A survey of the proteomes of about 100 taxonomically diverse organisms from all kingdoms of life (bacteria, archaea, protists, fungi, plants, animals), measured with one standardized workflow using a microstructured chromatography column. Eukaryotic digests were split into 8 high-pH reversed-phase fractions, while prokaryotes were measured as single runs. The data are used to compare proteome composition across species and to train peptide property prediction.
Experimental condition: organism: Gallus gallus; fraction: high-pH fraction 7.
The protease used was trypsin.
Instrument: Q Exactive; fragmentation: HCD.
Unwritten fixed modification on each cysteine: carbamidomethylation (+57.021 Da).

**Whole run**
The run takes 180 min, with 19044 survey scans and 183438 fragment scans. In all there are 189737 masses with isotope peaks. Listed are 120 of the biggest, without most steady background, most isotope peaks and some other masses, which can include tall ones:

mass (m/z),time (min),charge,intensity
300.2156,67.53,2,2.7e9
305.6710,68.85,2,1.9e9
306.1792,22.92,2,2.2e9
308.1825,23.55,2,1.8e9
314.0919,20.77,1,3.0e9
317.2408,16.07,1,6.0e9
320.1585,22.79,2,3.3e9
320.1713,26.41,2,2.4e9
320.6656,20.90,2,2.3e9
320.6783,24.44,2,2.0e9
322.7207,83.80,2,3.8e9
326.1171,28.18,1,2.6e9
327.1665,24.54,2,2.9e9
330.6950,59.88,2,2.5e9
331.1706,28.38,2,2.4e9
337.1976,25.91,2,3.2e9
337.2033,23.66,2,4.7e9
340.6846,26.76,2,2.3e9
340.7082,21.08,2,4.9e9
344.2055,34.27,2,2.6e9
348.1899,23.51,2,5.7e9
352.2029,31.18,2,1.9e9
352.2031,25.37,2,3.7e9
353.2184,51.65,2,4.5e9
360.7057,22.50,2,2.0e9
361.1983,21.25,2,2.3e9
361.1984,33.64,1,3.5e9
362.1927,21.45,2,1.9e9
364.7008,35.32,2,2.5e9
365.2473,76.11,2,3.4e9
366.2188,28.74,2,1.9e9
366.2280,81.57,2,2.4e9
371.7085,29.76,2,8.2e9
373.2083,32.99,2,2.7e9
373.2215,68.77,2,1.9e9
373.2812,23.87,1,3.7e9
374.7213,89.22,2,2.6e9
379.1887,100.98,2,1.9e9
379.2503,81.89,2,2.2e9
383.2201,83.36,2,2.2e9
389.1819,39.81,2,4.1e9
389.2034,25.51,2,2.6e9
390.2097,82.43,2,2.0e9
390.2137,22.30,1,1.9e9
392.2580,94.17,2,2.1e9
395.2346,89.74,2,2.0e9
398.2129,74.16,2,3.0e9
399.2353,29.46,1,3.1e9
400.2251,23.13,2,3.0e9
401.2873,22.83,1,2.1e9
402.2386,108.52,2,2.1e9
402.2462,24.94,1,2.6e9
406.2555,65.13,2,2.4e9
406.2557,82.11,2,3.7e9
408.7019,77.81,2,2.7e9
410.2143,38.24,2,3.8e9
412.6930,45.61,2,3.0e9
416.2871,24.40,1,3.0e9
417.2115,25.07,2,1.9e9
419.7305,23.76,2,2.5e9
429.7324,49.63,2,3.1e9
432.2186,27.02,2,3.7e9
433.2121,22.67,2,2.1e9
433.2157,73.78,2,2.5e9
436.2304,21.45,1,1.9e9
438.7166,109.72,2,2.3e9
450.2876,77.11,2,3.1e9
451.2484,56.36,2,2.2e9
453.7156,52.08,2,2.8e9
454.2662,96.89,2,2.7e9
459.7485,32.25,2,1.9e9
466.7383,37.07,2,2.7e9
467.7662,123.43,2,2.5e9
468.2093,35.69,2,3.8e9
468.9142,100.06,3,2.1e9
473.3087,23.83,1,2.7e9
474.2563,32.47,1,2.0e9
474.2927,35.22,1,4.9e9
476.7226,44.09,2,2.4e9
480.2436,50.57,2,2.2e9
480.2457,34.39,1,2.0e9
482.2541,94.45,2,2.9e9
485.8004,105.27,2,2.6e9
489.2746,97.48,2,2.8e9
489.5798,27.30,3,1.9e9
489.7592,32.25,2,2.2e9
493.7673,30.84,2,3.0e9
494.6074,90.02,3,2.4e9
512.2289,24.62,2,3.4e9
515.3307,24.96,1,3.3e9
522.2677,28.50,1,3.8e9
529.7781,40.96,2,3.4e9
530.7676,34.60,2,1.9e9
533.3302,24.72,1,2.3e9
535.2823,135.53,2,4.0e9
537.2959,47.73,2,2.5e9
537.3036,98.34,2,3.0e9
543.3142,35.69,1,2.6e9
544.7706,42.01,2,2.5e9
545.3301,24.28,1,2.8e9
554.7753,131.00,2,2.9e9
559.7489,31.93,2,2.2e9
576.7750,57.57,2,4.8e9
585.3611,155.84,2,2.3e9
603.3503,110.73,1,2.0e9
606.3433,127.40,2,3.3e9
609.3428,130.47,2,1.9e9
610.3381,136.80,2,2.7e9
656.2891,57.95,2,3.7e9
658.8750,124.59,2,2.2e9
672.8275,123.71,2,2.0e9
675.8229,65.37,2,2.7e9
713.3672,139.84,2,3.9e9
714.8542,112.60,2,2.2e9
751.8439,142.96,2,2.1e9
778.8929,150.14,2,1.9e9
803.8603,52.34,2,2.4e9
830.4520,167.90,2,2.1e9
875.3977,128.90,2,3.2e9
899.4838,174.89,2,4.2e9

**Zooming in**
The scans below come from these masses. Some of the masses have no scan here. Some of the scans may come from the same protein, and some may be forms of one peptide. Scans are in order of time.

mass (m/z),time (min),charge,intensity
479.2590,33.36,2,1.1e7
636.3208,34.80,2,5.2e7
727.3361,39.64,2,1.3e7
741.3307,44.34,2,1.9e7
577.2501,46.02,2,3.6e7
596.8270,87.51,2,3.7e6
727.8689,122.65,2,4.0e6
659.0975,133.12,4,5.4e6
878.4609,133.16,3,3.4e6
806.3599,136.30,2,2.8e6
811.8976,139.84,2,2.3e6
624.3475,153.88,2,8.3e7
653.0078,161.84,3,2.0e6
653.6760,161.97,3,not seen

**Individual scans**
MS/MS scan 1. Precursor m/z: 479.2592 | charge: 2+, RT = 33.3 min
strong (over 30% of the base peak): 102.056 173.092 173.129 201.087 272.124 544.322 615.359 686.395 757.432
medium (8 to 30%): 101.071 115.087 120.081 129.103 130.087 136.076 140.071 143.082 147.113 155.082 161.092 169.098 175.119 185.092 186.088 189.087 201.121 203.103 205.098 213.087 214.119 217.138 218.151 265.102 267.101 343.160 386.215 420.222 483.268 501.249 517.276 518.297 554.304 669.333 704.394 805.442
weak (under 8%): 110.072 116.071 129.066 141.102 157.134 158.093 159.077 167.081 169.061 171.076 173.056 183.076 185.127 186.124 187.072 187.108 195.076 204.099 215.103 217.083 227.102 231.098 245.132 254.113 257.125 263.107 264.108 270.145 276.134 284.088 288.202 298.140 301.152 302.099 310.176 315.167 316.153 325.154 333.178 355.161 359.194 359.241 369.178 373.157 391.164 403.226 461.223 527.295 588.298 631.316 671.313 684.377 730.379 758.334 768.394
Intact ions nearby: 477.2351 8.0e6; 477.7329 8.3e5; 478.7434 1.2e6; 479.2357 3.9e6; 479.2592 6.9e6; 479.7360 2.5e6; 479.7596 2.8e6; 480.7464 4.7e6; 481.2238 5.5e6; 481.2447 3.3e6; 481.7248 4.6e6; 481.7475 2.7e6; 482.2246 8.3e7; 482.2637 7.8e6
Peak assignments: 101.071 = Imm-Q, 102.056 = Imm-E, 115.087 = int(AA-CO), 129.066 = int(AG), 143.082 = int(AA), 157.134 = int(AL-CO), 158.093 = y1-NH3, 173.092 = a2, 175.119 = y1, 183.076 = b2-H2O, 185.127 = int(AL), 186.088 = int(GQ), 201.087 = b2, 214.119 = int(AAA), 254.113 = b3-H2O, 257.125 = int(AGQ), 272.124 = b3, 288.202 = y2, 315.167 = a4, 325.154 = b4-H2O, 343.160 = b4, 359.241 = y3, 527.295 = y5-NH3, 544.322 = y5, 615.359 = y6, 686.395 = y7, 757.432 = y8
Call: AEAAAGQALR, 99%

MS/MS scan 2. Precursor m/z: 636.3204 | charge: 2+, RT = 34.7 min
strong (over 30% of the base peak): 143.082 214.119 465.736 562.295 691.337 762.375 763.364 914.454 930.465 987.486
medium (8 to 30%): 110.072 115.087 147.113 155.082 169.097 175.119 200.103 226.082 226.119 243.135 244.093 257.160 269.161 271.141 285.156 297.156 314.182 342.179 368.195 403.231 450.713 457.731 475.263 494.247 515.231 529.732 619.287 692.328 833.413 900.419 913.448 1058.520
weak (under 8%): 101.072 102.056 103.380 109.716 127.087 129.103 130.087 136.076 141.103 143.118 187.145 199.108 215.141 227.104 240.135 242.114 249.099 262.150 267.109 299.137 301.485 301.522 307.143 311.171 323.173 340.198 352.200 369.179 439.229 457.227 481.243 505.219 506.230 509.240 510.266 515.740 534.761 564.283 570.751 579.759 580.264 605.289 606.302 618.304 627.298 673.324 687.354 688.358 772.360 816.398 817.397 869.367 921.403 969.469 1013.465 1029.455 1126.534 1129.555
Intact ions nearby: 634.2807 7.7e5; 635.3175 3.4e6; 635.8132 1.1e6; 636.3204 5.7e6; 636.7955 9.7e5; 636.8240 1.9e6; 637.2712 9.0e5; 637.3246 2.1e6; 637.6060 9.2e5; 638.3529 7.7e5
Peak assignments: 102.056 = Imm-E, 115.087 = a2, 127.087 = int(GP-CO), 141.103 = int(PA-CO), 143.082 = b2, 155.082 = int(GP), 169.097 = int(PA), 175.119 = y1, 200.103 = int(AAG), 214.119 = b3, 226.119 = int(AGP), 240.135 = int(PAA), 257.160 = a4, 262.150 = y2, 271.141 = int(AAAG), 285.156 = b4, 297.156 = int(AAGP), 314.182 = a5, 342.179 = b5, 369.179 = int(PAAE), 439.229 = b6, 457.227 = y10-NH3^2+, 465.736 = y10^2+, 475.263 = y5, 494.247 = y11^2+, 510.266 = b7, 562.295 = y6, 673.324 = y7-H2O, 691.337 = y7, 762.375 = y8, 833.413 = y9, 930.465 = y10, 969.469 = y11-H2O, 987.486 = y11, 1058.520 = y12, 1129.555 = y13
Call: AAAAGPAAESGGVSR, 99%

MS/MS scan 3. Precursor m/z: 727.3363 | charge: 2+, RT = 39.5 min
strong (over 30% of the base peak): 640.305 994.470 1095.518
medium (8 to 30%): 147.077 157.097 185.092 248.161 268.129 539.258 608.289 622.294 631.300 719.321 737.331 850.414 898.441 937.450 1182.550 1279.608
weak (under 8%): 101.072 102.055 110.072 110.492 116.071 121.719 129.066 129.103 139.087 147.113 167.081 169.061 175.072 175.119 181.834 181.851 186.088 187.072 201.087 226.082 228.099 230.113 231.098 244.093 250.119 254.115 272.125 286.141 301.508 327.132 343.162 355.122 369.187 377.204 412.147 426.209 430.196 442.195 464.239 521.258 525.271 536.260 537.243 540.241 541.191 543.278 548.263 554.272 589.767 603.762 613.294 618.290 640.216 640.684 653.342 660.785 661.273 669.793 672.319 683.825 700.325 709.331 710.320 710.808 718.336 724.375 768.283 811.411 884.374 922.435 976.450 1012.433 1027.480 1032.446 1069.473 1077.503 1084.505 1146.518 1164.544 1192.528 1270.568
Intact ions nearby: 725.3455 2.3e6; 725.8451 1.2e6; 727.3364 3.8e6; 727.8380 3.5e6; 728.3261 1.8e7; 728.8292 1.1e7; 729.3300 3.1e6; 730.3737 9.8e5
Peak assignments: 102.055 = Imm-E, 129.103 = y1-H2O, 147.077 = a2, 147.113 = y1, 157.097 = int(SP-CO), 167.081 = int(SP-H2O), 175.072 = b2, 185.092 = int(SP), 231.098 = int(ET), 248.161 = y2, 254.115 = b3-H2O, 268.129 = int(PST-H2O), 272.125 = b3, 286.141 = int(PST), 343.162 = int(PSTG), 377.204 = y3, 430.196 = int(PSTGS), 442.195 = b5-H2O, 464.239 = y4, 521.258 = y5, 539.258 = y11-H2O^2+, 543.278 = int(PSTGSL), 548.263 = y11^2+, 608.289 = y6, 631.300 = y13-H2O^2+, 640.305 = y13^2+, 683.825 = y14^2+, 718.336 = precursor-H2O^2+, 719.321 = y7-H2O, 737.331 = y7, 850.414 = y8, 937.450 = y9, 994.470 = y10, 1077.503 = y11-H2O, 1095.518 = y11, 1164.544 = y12-H2O, 1182.550 = y12, 1279.608 = y13
Call: SSPSTGSLESGSETK, 99%

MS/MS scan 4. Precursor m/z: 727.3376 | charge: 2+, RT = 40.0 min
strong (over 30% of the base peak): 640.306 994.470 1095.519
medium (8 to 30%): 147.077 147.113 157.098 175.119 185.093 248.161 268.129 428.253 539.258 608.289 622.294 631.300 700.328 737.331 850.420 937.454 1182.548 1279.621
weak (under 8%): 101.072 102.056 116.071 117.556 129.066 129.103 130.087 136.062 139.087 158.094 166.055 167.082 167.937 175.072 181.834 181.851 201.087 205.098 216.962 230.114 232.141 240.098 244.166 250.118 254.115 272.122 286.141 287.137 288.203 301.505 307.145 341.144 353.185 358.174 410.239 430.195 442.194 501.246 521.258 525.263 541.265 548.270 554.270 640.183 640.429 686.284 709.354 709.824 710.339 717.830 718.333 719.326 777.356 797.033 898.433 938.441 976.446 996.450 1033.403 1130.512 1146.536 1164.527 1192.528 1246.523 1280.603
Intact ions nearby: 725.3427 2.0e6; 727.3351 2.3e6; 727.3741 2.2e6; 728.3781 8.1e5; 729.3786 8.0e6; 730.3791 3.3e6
Same precursor as scan 3. Shared peaks include scan 3's y7, y8, y9, y10, y11, y11^2+, y12 and y13^2+.
Peak assignments: 102.056 = Imm-E, 129.103 = y1-H2O, 130.087 = y1-NH3, 147.077 = a2, 147.113 = y1, 157.098 = int(SP-CO), 167.082 = int(SP-H2O), 175.072 = b2, 185.093 = int(SP), 248.161 = y2, 254.115 = b3-H2O, 268.129 = int(PST-H2O), 272.122 = b3, 286.141 = int(PST), 341.144 = b4-H2O, 430.195 = int(PSTGS), 442.194 = b5-H2O, 521.258 = y5, 539.258 = y11-H2O^2+, 548.270 = y11^2+, 608.289 = y6, 631.300 = y13-H2O^2+, 640.306 = y13^2+, 718.333 = precursor-H2O^2+, 719.326 = y7-H2O, 737.331 = y7, 850.420 = y8, 937.454 = y9, 994.470 = y10, 1095.519 = y11, 1164.527 = y12-H2O, 1182.548 = y12
Call: SSPSTGSLESGSETK, 99%

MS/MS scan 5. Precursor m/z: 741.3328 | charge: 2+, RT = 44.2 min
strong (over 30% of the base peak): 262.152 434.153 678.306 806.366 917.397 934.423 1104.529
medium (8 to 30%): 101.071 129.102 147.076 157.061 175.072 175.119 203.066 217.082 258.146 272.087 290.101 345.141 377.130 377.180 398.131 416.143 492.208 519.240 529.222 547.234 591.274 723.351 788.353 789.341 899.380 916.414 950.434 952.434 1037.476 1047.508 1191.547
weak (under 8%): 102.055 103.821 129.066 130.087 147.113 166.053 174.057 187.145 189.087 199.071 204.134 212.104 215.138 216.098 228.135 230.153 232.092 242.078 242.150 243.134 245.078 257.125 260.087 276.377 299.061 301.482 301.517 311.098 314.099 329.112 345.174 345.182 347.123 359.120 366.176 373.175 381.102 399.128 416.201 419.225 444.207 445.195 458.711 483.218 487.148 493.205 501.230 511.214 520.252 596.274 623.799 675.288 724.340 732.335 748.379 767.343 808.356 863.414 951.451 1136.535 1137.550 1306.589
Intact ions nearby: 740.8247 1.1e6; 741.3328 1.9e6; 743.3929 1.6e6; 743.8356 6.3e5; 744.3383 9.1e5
Peak assignments: 101.071 = Imm-Q, 147.076 = a2, 157.061 = b2-H2O, 175.072 = b2, 175.119 = y1, 203.066 = int(SD), 216.098 = int(QS), 242.078 = int(DSG-H2O), 242.150 = int(IQ), 257.125 = int(QQ), 258.146 = int(SGI), 260.087 = int(DSG), 262.152 = y2, 272.087 = b3-H2O, 290.101 = b3, 359.120 = b4-H2O, 373.175 = int(DSGI), 377.130 = b4, 377.180 = y3, 416.143 = b5-H2O, 434.153 = b5, 458.711 = y8-H2O^2+, 492.208 = y4, 519.240 = a6, 529.222 = b6-H2O, 547.234 = b6, 591.274 = y5, 678.306 = y6, 788.353 = y7-H2O, 789.341 = y7-NH3, 806.366 = y7, 916.414 = y8-H2O, 917.397 = y8-NH3, 934.423 = y8, 1047.508 = y9, 1104.529 = y10, 1306.589 = y12
Call: SSDSGIQQSVDDSR with an M+1 precursor, 99%

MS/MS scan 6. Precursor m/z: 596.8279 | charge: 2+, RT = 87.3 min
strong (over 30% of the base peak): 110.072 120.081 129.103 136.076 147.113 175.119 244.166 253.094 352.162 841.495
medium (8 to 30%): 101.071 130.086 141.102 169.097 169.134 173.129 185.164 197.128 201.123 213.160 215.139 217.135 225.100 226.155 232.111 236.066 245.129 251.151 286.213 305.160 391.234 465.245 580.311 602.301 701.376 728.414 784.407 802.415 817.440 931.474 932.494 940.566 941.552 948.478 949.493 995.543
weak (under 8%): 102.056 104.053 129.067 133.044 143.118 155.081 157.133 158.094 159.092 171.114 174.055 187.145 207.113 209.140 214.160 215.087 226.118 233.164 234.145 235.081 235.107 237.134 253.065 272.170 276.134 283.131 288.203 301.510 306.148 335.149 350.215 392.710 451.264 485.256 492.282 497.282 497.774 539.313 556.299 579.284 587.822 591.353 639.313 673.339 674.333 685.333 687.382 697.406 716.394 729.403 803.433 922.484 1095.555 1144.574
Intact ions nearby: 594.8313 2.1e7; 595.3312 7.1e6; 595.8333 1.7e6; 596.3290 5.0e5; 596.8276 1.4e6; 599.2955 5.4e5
Peak assignments: 110.072 = Imm-H, 120.081 = Imm-F, 129.103 = y1-H2O, 130.086 = y1-NH3, 147.113 = y1, 173.129 = int(VT-CO), 185.164 = int(VL-CO), 201.123 = int(VT), 209.140 = int(HV-CO), 213.160 = int(VL), 217.135 = int(FP-CO), 225.100 = a2, 226.155 = y2-H2O, 235.081 = b2-H2O, 237.134 = int(HV), 244.166 = y2, 245.129 = int(FP), 251.151 = int(LH), 253.094 = b2, 352.162 = b3, 391.234 = y3, 392.710 = b7-H2O^2+, 451.264 = int(LHVT), 465.245 = b4, 492.282 = y4, 539.313 = y9^2+, 587.822 = precursor-H2O^2+, 591.353 = y5, 602.301 = b5, 701.376 = b6, 728.414 = y6, 784.407 = b7-H2O, 802.415 = b7, 841.495 = y7, 931.474 = b8-H2O, 940.566 = y8, 949.493 = b8
Call: DHVLHVTFPK, 99%

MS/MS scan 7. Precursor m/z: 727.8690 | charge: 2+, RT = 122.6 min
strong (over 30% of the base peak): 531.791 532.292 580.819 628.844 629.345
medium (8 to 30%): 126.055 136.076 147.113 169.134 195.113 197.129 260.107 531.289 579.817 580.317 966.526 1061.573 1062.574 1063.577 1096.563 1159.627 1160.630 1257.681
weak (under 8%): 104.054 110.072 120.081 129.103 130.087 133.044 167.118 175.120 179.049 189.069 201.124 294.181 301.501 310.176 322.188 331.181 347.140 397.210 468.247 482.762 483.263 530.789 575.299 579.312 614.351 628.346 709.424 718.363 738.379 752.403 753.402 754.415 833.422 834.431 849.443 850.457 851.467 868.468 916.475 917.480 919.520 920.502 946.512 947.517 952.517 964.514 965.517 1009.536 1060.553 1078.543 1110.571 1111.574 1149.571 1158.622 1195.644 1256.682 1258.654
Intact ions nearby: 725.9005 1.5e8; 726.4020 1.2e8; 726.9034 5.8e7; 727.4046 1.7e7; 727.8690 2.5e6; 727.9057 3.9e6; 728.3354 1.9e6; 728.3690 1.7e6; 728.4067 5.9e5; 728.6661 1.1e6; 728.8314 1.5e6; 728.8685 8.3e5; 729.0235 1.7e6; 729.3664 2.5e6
Peak assignments: 104.054 = Imm-M, 120.081 = Imm-F, 175.120 = y1, 189.069 = b2, 260.107 = b3, 322.188 = y2, 468.247 = y8-NH3^2+, 738.379 = y6, 834.431 = y7-NH3, 851.467 = y7, 917.480 = b10, 952.517 = y8, 1009.536 = y9, 1078.543 = y10-H2O, 1096.563 = y10, 1195.644 = y11
Call: MGAVSGTLTVTDFR, 90%

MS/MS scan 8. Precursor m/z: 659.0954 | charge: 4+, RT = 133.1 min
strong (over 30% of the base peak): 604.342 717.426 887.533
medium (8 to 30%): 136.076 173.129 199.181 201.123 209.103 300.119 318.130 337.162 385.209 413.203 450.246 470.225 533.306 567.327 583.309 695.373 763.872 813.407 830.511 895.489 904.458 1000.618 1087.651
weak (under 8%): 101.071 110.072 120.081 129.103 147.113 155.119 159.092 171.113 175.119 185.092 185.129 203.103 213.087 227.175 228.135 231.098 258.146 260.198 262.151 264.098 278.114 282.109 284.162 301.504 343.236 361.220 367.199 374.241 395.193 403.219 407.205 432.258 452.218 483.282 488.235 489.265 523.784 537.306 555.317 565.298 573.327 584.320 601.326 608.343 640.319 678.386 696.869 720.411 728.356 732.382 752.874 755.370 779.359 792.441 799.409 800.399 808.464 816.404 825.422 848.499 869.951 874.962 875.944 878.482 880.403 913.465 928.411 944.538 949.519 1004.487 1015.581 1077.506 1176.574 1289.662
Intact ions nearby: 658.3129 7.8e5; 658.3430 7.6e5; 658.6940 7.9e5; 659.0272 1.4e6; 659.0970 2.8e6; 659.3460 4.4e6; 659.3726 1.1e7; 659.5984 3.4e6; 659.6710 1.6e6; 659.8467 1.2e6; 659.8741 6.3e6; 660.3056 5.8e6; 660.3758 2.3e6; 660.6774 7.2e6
Peak assignments: 101.071 = Imm-Q, 110.072 = Imm-H, 129.103 = y1-H2O, 136.076 = Imm-Y, 147.113 = y1, 209.103 = b2, 260.198 = y2, 337.162 = b3, 374.241 = y3, 450.246 = b4, 537.306 = y4, 608.343 = y5, 695.373 = y6, 728.356 = b13^2+, 732.382 = b7, 763.872 = b14^2+, 808.464 = y7, 813.407 = b15^2+, 869.951 = b16^2+, 895.489 = y8, 904.458 = b17-H2O^2+, 913.465 = b17^2+
Call: AHQLPGQLTQEHDAVISLSAYNIK, 99%
Probable co-eluting peptide: ETSIGILATAVSR, 2+, precursor 659.37. Ions: 175.119 = y1, 231.098 = b2, 262.151 = y2, 318.130 = b3, 361.220 = y3, 432.258 = y4, 488.235 = b5, 533.306 = y5, 604.342 = y6, 717.426 = y7, 830.511 = y8, 887.533 = y9, 1000.618 = y10, 1087.651 = y11

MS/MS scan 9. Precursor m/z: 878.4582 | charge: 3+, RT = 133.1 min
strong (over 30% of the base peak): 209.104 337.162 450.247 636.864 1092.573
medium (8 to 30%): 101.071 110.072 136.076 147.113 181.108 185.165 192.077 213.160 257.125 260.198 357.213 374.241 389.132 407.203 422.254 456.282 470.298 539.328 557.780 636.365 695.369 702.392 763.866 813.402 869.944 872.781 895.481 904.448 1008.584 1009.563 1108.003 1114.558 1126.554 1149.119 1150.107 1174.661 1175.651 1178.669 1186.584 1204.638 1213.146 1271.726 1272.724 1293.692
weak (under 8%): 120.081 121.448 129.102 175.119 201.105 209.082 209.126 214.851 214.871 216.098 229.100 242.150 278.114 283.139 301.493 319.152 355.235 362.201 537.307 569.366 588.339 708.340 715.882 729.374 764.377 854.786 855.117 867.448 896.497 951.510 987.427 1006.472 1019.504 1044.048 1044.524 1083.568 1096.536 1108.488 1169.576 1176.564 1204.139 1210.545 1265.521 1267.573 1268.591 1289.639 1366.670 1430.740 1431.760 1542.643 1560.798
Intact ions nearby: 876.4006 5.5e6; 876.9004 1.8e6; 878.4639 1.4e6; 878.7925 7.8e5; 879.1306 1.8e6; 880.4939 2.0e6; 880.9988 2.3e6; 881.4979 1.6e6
Same neutral mass as scan 8, at another charge and at about the same time. Recurring here: that scan's b15^2+, b16^2+, y1, y2, y3, y4, y6 and y8.
Peak assignments: 101.071 = Imm-Q, 110.072 = Imm-H, 129.102 = y1-H2O, 136.076 = Imm-Y, 147.113 = y1, 181.108 = a2, 185.165 = int(VI-CO), 209.104 = b2, 213.160 = int(VI), 242.150 = int(QL), 260.198 = y2, 278.114 = int(YN), 283.139 = int(PGQ), 319.152 = b3-H2O, 337.162 = b3, 357.213 = y3-NH3, 374.241 = y3, 422.254 = a4, 450.247 = b4, 537.307 = y4, 695.369 = y6, 715.882 = y13^2+, 763.866 = b14^2+, 813.402 = b15^2+, 854.786 = y23^3+, 855.117 = y23^3+ iso1, 869.944 = b16^2+, 872.781 = precursor-NH3^3+, 895.481 = y8, 904.448 = b17-H2O^2+, 951.510 = y17^2+, 1008.584 = y9, 1044.048 = y19^2+, 1083.568 = y20-H2O^2+, 1092.573 = y20^2+, 1149.119 = y21^2+, 1178.669 = y11, 1186.584 = b11-NH3, 1204.139 = y22-H2O^2+, 1204.638 = y22-NH3^2+, 1213.146 = y22^2+, 1293.692 = y12, 1430.740 = y13
Call: AHQLPGQLTQEHDAVISLSAYNIK, 99%

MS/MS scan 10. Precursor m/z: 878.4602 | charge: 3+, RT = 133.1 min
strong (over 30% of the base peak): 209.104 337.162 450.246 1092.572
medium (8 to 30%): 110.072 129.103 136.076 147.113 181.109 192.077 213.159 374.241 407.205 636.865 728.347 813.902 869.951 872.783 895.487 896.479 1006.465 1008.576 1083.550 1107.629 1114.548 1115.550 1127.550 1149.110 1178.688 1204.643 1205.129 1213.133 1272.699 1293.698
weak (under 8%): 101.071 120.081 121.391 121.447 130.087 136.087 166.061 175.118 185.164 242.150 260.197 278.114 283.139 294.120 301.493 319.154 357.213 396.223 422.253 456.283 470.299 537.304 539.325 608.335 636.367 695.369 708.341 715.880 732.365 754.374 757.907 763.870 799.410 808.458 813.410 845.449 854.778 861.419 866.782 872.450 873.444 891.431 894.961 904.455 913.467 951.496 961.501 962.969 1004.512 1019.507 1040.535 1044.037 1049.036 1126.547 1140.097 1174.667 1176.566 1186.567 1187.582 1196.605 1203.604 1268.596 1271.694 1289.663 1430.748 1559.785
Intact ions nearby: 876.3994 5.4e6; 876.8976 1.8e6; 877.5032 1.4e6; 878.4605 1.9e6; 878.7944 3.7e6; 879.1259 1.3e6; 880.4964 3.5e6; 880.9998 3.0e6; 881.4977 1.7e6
Same precursor as scan 9 and at about the same time. Recurring here: scan 9's y13, y13^2+, y17^2+, y19^2+, y20^2+, y21^2+, y22^2+ and y23^3+.
Peak assignments: 101.071 = Imm-Q, 110.072 = Imm-H, 129.103 = y1-H2O, 130.087 = y1-NH3, 136.076 = Imm-Y, 147.113 = y1, 181.109 = a2, 185.164 = int(VI-CO), 209.104 = b2, 213.159 = int(VI), 242.150 = int(QL), 260.197 = y2, 278.114 = int(YN), 283.139 = int(PGQ), 319.154 = b3-H2O, 337.162 = b3, 357.213 = y3-NH3, 374.241 = y3, 396.223 = y7-NH3^2+, 422.253 = a4, 450.246 = b4, 537.304 = y4, 608.335 = y5, 695.369 = y6, 715.880 = y13^2+, 728.347 = b13^2+, 732.365 = b7, 763.870 = b14^2+, 808.458 = y7, 813.410 = b15^2+, 845.449 = b8, 854.778 = y23^3+, 861.419 = b16-NH3^2+, 869.951 = b16^2+, 872.450 = precursor-H2O^3+, 872.783 = precursor-NH3^3+, 894.961 = y16^2+, 895.487 = y8, 904.455 = b17-H2O^2+, 913.467 = b17^2+, 951.496 = y17^2+, 961.501 = b18-NH3^2+, 1004.512 = b19-H2O^2+, 1008.576 = y9, 1040.535 = b20-NH3^2+, 1044.037 = y19^2+, 1049.036 = b20^2+, 1083.550 = y20-H2O^2+, 1092.572 = y20^2+, 1107.629 = y10, 1140.097 = y21-H2O^2+, 1149.110 = y21^2+, 1178.688 = y11, 1186.567 = b11-NH3, 1187.582 = b22^2+, 1203.604 = b11, 1204.643 = y22-NH3^2+, 1213.133 = y22^2+, 1293.698 = y12, 1430.748 = y13, 1559.785 = y14
Call: AHQLPGQLTQEHDAVISLSAYNIK, 99%

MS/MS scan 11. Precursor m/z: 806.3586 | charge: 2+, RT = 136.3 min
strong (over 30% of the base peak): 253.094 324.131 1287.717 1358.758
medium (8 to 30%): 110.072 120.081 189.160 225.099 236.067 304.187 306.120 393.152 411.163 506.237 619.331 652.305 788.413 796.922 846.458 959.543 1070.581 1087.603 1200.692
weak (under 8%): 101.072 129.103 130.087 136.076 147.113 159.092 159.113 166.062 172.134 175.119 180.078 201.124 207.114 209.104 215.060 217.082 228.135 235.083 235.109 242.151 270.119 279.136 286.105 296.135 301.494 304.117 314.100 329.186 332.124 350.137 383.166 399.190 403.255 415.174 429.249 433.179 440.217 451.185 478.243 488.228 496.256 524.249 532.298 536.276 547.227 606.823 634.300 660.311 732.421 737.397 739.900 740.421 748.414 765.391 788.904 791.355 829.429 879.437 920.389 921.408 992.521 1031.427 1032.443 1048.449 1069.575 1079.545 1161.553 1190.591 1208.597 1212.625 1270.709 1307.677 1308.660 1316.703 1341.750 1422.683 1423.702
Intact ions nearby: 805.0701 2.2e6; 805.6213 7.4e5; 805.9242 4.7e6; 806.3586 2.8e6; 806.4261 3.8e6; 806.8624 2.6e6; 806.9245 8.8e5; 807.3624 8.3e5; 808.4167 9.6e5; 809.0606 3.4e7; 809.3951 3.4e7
Peak assignments: 101.072 = Imm-Q, 110.072 = Imm-H, 120.081 = Imm-F, 136.076 = Imm-Y, 207.114 = a2, 235.109 = b2, 253.094 = y2-NH3, 270.119 = y2, 286.105 = int(SDT-H2O), 304.117 = int(SDT), 332.124 = b3-H2O, 350.137 = b3, 415.174 = y3-H2O, 433.179 = y3, 451.185 = b4, 547.227 = y4, 660.311 = y5, 791.355 = y6, 920.389 = y7, 1031.427 = y8-NH3, 1048.449 = y8, 1161.553 = y9
Call: FSDTLQEMINYHN, 99%

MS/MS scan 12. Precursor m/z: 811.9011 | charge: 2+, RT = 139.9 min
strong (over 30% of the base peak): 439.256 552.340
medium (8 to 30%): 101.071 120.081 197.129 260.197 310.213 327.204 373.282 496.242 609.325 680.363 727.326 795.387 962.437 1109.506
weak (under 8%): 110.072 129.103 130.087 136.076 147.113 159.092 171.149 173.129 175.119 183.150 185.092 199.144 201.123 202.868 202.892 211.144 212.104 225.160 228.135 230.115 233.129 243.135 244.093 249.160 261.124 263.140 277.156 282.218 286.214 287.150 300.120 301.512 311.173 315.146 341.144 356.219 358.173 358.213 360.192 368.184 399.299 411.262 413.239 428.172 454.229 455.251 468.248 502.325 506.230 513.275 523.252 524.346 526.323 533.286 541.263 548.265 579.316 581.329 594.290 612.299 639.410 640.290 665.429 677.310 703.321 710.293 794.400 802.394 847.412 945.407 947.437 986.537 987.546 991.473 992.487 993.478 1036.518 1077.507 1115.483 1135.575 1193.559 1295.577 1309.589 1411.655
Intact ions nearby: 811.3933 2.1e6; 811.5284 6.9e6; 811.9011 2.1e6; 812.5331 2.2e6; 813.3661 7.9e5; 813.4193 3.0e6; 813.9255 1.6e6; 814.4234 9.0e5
Peak assignments: 101.071 = Imm-Q, 120.081 = Imm-F, 159.092 = Imm-W, 171.149 = a2, 175.119 = y1, 199.144 = b2, 327.204 = b3, 548.265 = y4, 677.310 = y5, 703.321 = y11-H2O^2+, 802.394 = precursor-H2O^2+, 847.412 = y7, 945.407 = y8-NH3, 962.437 = y8, 1109.506 = y9, 1295.577 = y10
Call: VVQWFDGLENVCR with an M+1 precursor, 90%

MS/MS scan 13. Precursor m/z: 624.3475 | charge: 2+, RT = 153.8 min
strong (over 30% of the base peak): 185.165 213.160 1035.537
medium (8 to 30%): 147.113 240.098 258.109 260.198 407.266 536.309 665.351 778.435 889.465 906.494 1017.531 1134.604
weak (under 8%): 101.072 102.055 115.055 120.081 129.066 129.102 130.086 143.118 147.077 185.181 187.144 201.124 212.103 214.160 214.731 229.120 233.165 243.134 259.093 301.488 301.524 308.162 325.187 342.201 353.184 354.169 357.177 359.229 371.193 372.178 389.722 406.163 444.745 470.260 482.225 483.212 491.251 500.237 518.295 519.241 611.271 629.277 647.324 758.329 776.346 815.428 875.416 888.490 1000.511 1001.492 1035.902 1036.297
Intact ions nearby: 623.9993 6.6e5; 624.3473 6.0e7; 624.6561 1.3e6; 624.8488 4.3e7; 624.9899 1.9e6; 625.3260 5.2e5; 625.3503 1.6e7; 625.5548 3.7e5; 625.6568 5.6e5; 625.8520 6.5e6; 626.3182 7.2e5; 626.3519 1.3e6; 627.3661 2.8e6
Peak assignments: 101.072 = Imm-Q, 102.055 = Imm-E, 120.081 = Imm-F, 129.102 = y1-H2O, 130.086 = y1-NH3, 147.113 = y1, 185.165 = a2, 201.124 = int(VE-CO), 213.160 = b2, 229.120 = int(VE), 240.098 = int(EQ-H2O), 243.134 = int(IE), 258.109 = int(EQ), 259.093 = int(EE), 260.198 = y2, 342.201 = b3, 353.184 = int(EQI-H2O), 354.169 = int(IEE-H2O), 357.177 = int(VEQ), 371.193 = int(EQI), 372.178 = int(IEE), 389.722 = y6^2+, 406.163 = int(EEF), 407.266 = y3, 444.745 = y7-H2O^2+, 470.260 = b4, 500.237 = int(EQIE), 518.295 = y4-H2O, 536.309 = y4, 665.351 = y5, 778.435 = y6, 888.490 = y7-H2O, 889.465 = y7-NH3, 906.494 = y7, 1017.531 = y8-H2O, 1035.537 = y8, 1134.604 = y9
Call: IVEQIEEFLK, 99%

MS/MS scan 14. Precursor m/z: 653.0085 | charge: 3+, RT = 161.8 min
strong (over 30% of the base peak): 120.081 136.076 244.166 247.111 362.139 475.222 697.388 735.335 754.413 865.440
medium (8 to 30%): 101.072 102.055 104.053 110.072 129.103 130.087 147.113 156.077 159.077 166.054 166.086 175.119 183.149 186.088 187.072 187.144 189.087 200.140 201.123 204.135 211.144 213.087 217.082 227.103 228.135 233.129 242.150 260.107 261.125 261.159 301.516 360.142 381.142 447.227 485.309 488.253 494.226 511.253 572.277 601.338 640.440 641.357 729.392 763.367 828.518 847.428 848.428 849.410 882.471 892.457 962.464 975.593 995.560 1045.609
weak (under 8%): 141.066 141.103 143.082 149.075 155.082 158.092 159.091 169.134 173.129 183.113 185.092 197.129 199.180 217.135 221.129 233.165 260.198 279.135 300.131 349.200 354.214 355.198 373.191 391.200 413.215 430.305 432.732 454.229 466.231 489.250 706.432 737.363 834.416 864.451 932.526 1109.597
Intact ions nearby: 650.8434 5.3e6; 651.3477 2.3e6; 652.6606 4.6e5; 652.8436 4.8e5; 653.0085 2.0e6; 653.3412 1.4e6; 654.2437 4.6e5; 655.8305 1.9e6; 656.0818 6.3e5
Peak assignments: 101.072 = Imm-Q, 104.053 = Imm-M, 129.103 = y1-H2O, 130.087 = y1-NH3, 136.076 = Imm-Y, 147.113 = y1, 183.113 = b2-CH4SO, 244.166 = y2, 247.111 = b2, 349.200 = y6^2+, 354.214 = y3-H2O, 355.198 = y3-NH3, 362.139 = b3, 391.200 = int(YLN), 413.215 = int(NLQG), 432.732 = y8-H2O^2+, 447.227 = a4, 454.229 = int(PDLQ), 475.222 = b4, 485.309 = y4, 488.253 = int(PYLN), 572.277 = b5, 601.338 = int(PYLNL), 697.388 = y6, 729.392 = int(PYLNLQ), 735.335 = b6, 754.413 = y7, 848.428 = b7, 864.451 = y8-H2O, 865.440 = y8-NH3, 882.471 = y8, 962.464 = b8, 995.560 = y9, 1109.597 = y10
Call: VM(+15.99)DIPYLNLQGPDLQPK, 99%

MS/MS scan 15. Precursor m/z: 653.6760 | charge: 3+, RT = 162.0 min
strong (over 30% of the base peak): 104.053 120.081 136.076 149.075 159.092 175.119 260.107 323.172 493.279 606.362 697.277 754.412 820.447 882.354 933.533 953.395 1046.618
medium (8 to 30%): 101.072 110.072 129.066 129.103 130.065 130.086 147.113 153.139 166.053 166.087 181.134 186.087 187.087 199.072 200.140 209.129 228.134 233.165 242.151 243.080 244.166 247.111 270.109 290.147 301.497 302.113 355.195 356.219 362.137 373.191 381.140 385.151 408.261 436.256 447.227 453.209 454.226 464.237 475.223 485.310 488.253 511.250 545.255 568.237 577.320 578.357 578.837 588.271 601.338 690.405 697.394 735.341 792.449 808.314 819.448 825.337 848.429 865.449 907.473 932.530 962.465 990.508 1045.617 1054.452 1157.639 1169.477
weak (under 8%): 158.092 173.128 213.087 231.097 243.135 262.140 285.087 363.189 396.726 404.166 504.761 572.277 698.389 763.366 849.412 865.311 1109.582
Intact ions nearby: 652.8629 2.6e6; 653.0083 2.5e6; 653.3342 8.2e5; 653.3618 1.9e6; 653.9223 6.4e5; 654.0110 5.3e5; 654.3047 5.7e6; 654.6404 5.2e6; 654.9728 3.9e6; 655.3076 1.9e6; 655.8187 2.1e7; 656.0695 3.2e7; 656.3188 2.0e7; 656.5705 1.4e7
Peak assignments: 101.072 = Imm-Q, 104.053 = Imm-M, 129.103 = y1-H2O, 130.086 = y1-NH3, 136.076 = Imm-Y, 147.113 = y1, 244.166 = y2, 247.111 = b2, 355.195 = y3-NH3, 362.137 = b3, 447.227 = a4, 475.223 = b4, 485.310 = y4, 572.277 = b5, 697.394 = y6, 735.341 = b6, 754.412 = y7, 848.429 = b7, 865.449 = y8-NH3, 962.465 = b8
Call: VM(+15.99)DIPYLNLQGPDLQPK with an M+2 precursor, 99%

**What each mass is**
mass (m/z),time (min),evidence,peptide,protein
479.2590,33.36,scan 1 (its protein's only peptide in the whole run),AEAAAGQALR,MIS12 (rests on one peptide)
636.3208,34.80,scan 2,AAAAGPAAESGGVSR,MTMR1
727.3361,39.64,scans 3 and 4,SSPSTGSLESGSETK,ACAP2
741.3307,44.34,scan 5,SSDSGIQQSVDDSR with an M+1 precursor,ACAP2
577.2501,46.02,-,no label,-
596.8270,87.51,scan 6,DHVLHVTFPK,PARN
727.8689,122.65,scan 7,MGAVSGTLTVTDFR,MTMR1
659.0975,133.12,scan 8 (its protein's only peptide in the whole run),AHQLPGQLTQEHDAVISLSAYNIK,CCM2 (rests on one peptide)
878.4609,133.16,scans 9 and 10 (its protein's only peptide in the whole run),AHQLPGQLTQEHDAVISLSAYNIK,CCM2 (rests on one peptide)
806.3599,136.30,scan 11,FSDTLQEMINYHN,ACAP2
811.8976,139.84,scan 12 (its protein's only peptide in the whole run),VVQWFDGLENVCR with an M+1 precursor,MIS12 (rests on one peptide)
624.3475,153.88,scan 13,IVEQIEEFLK,PARN
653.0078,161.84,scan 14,VM(+15.99)DIPYLNLQGPDLQPK,PARN
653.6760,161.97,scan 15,VM(+15.99)DIPYLNLQGPDLQPK with an M+2 precursor,PARN

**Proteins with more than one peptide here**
- Scans 1 and 12: 2 peptides of Protein MIS12 homolog (MIS12, Q1T769). These scans cover residues 131-140 and 156-168 of its 210 residues.
- Scans 2 and 7: 2 peptides of phosphatidylinositol-3,5-bisphosphate 3-phosphatase (MTMR1, A0A1D5P2Z0). These scans cover residues 4-18 and 140-153 of its 685 residues.
- Scans 3, 4, 5 and 11: 3 peptides of Arf-GAP with coiled-coil, ANK repeat and PH domain-containing protein 2 (ACAP2, Q5ZK62). These scans cover residues 83-95, 378-392 and 562-575 of its 781 residues.
- Scans 6, 13, 14 and 15: 3 peptides of Poly(A)-specific ribonuclease PARN (PARN, A0A8V0ZEX8). These scans cover residues 184-193, 432-448 and 450-459 of its 640 residues.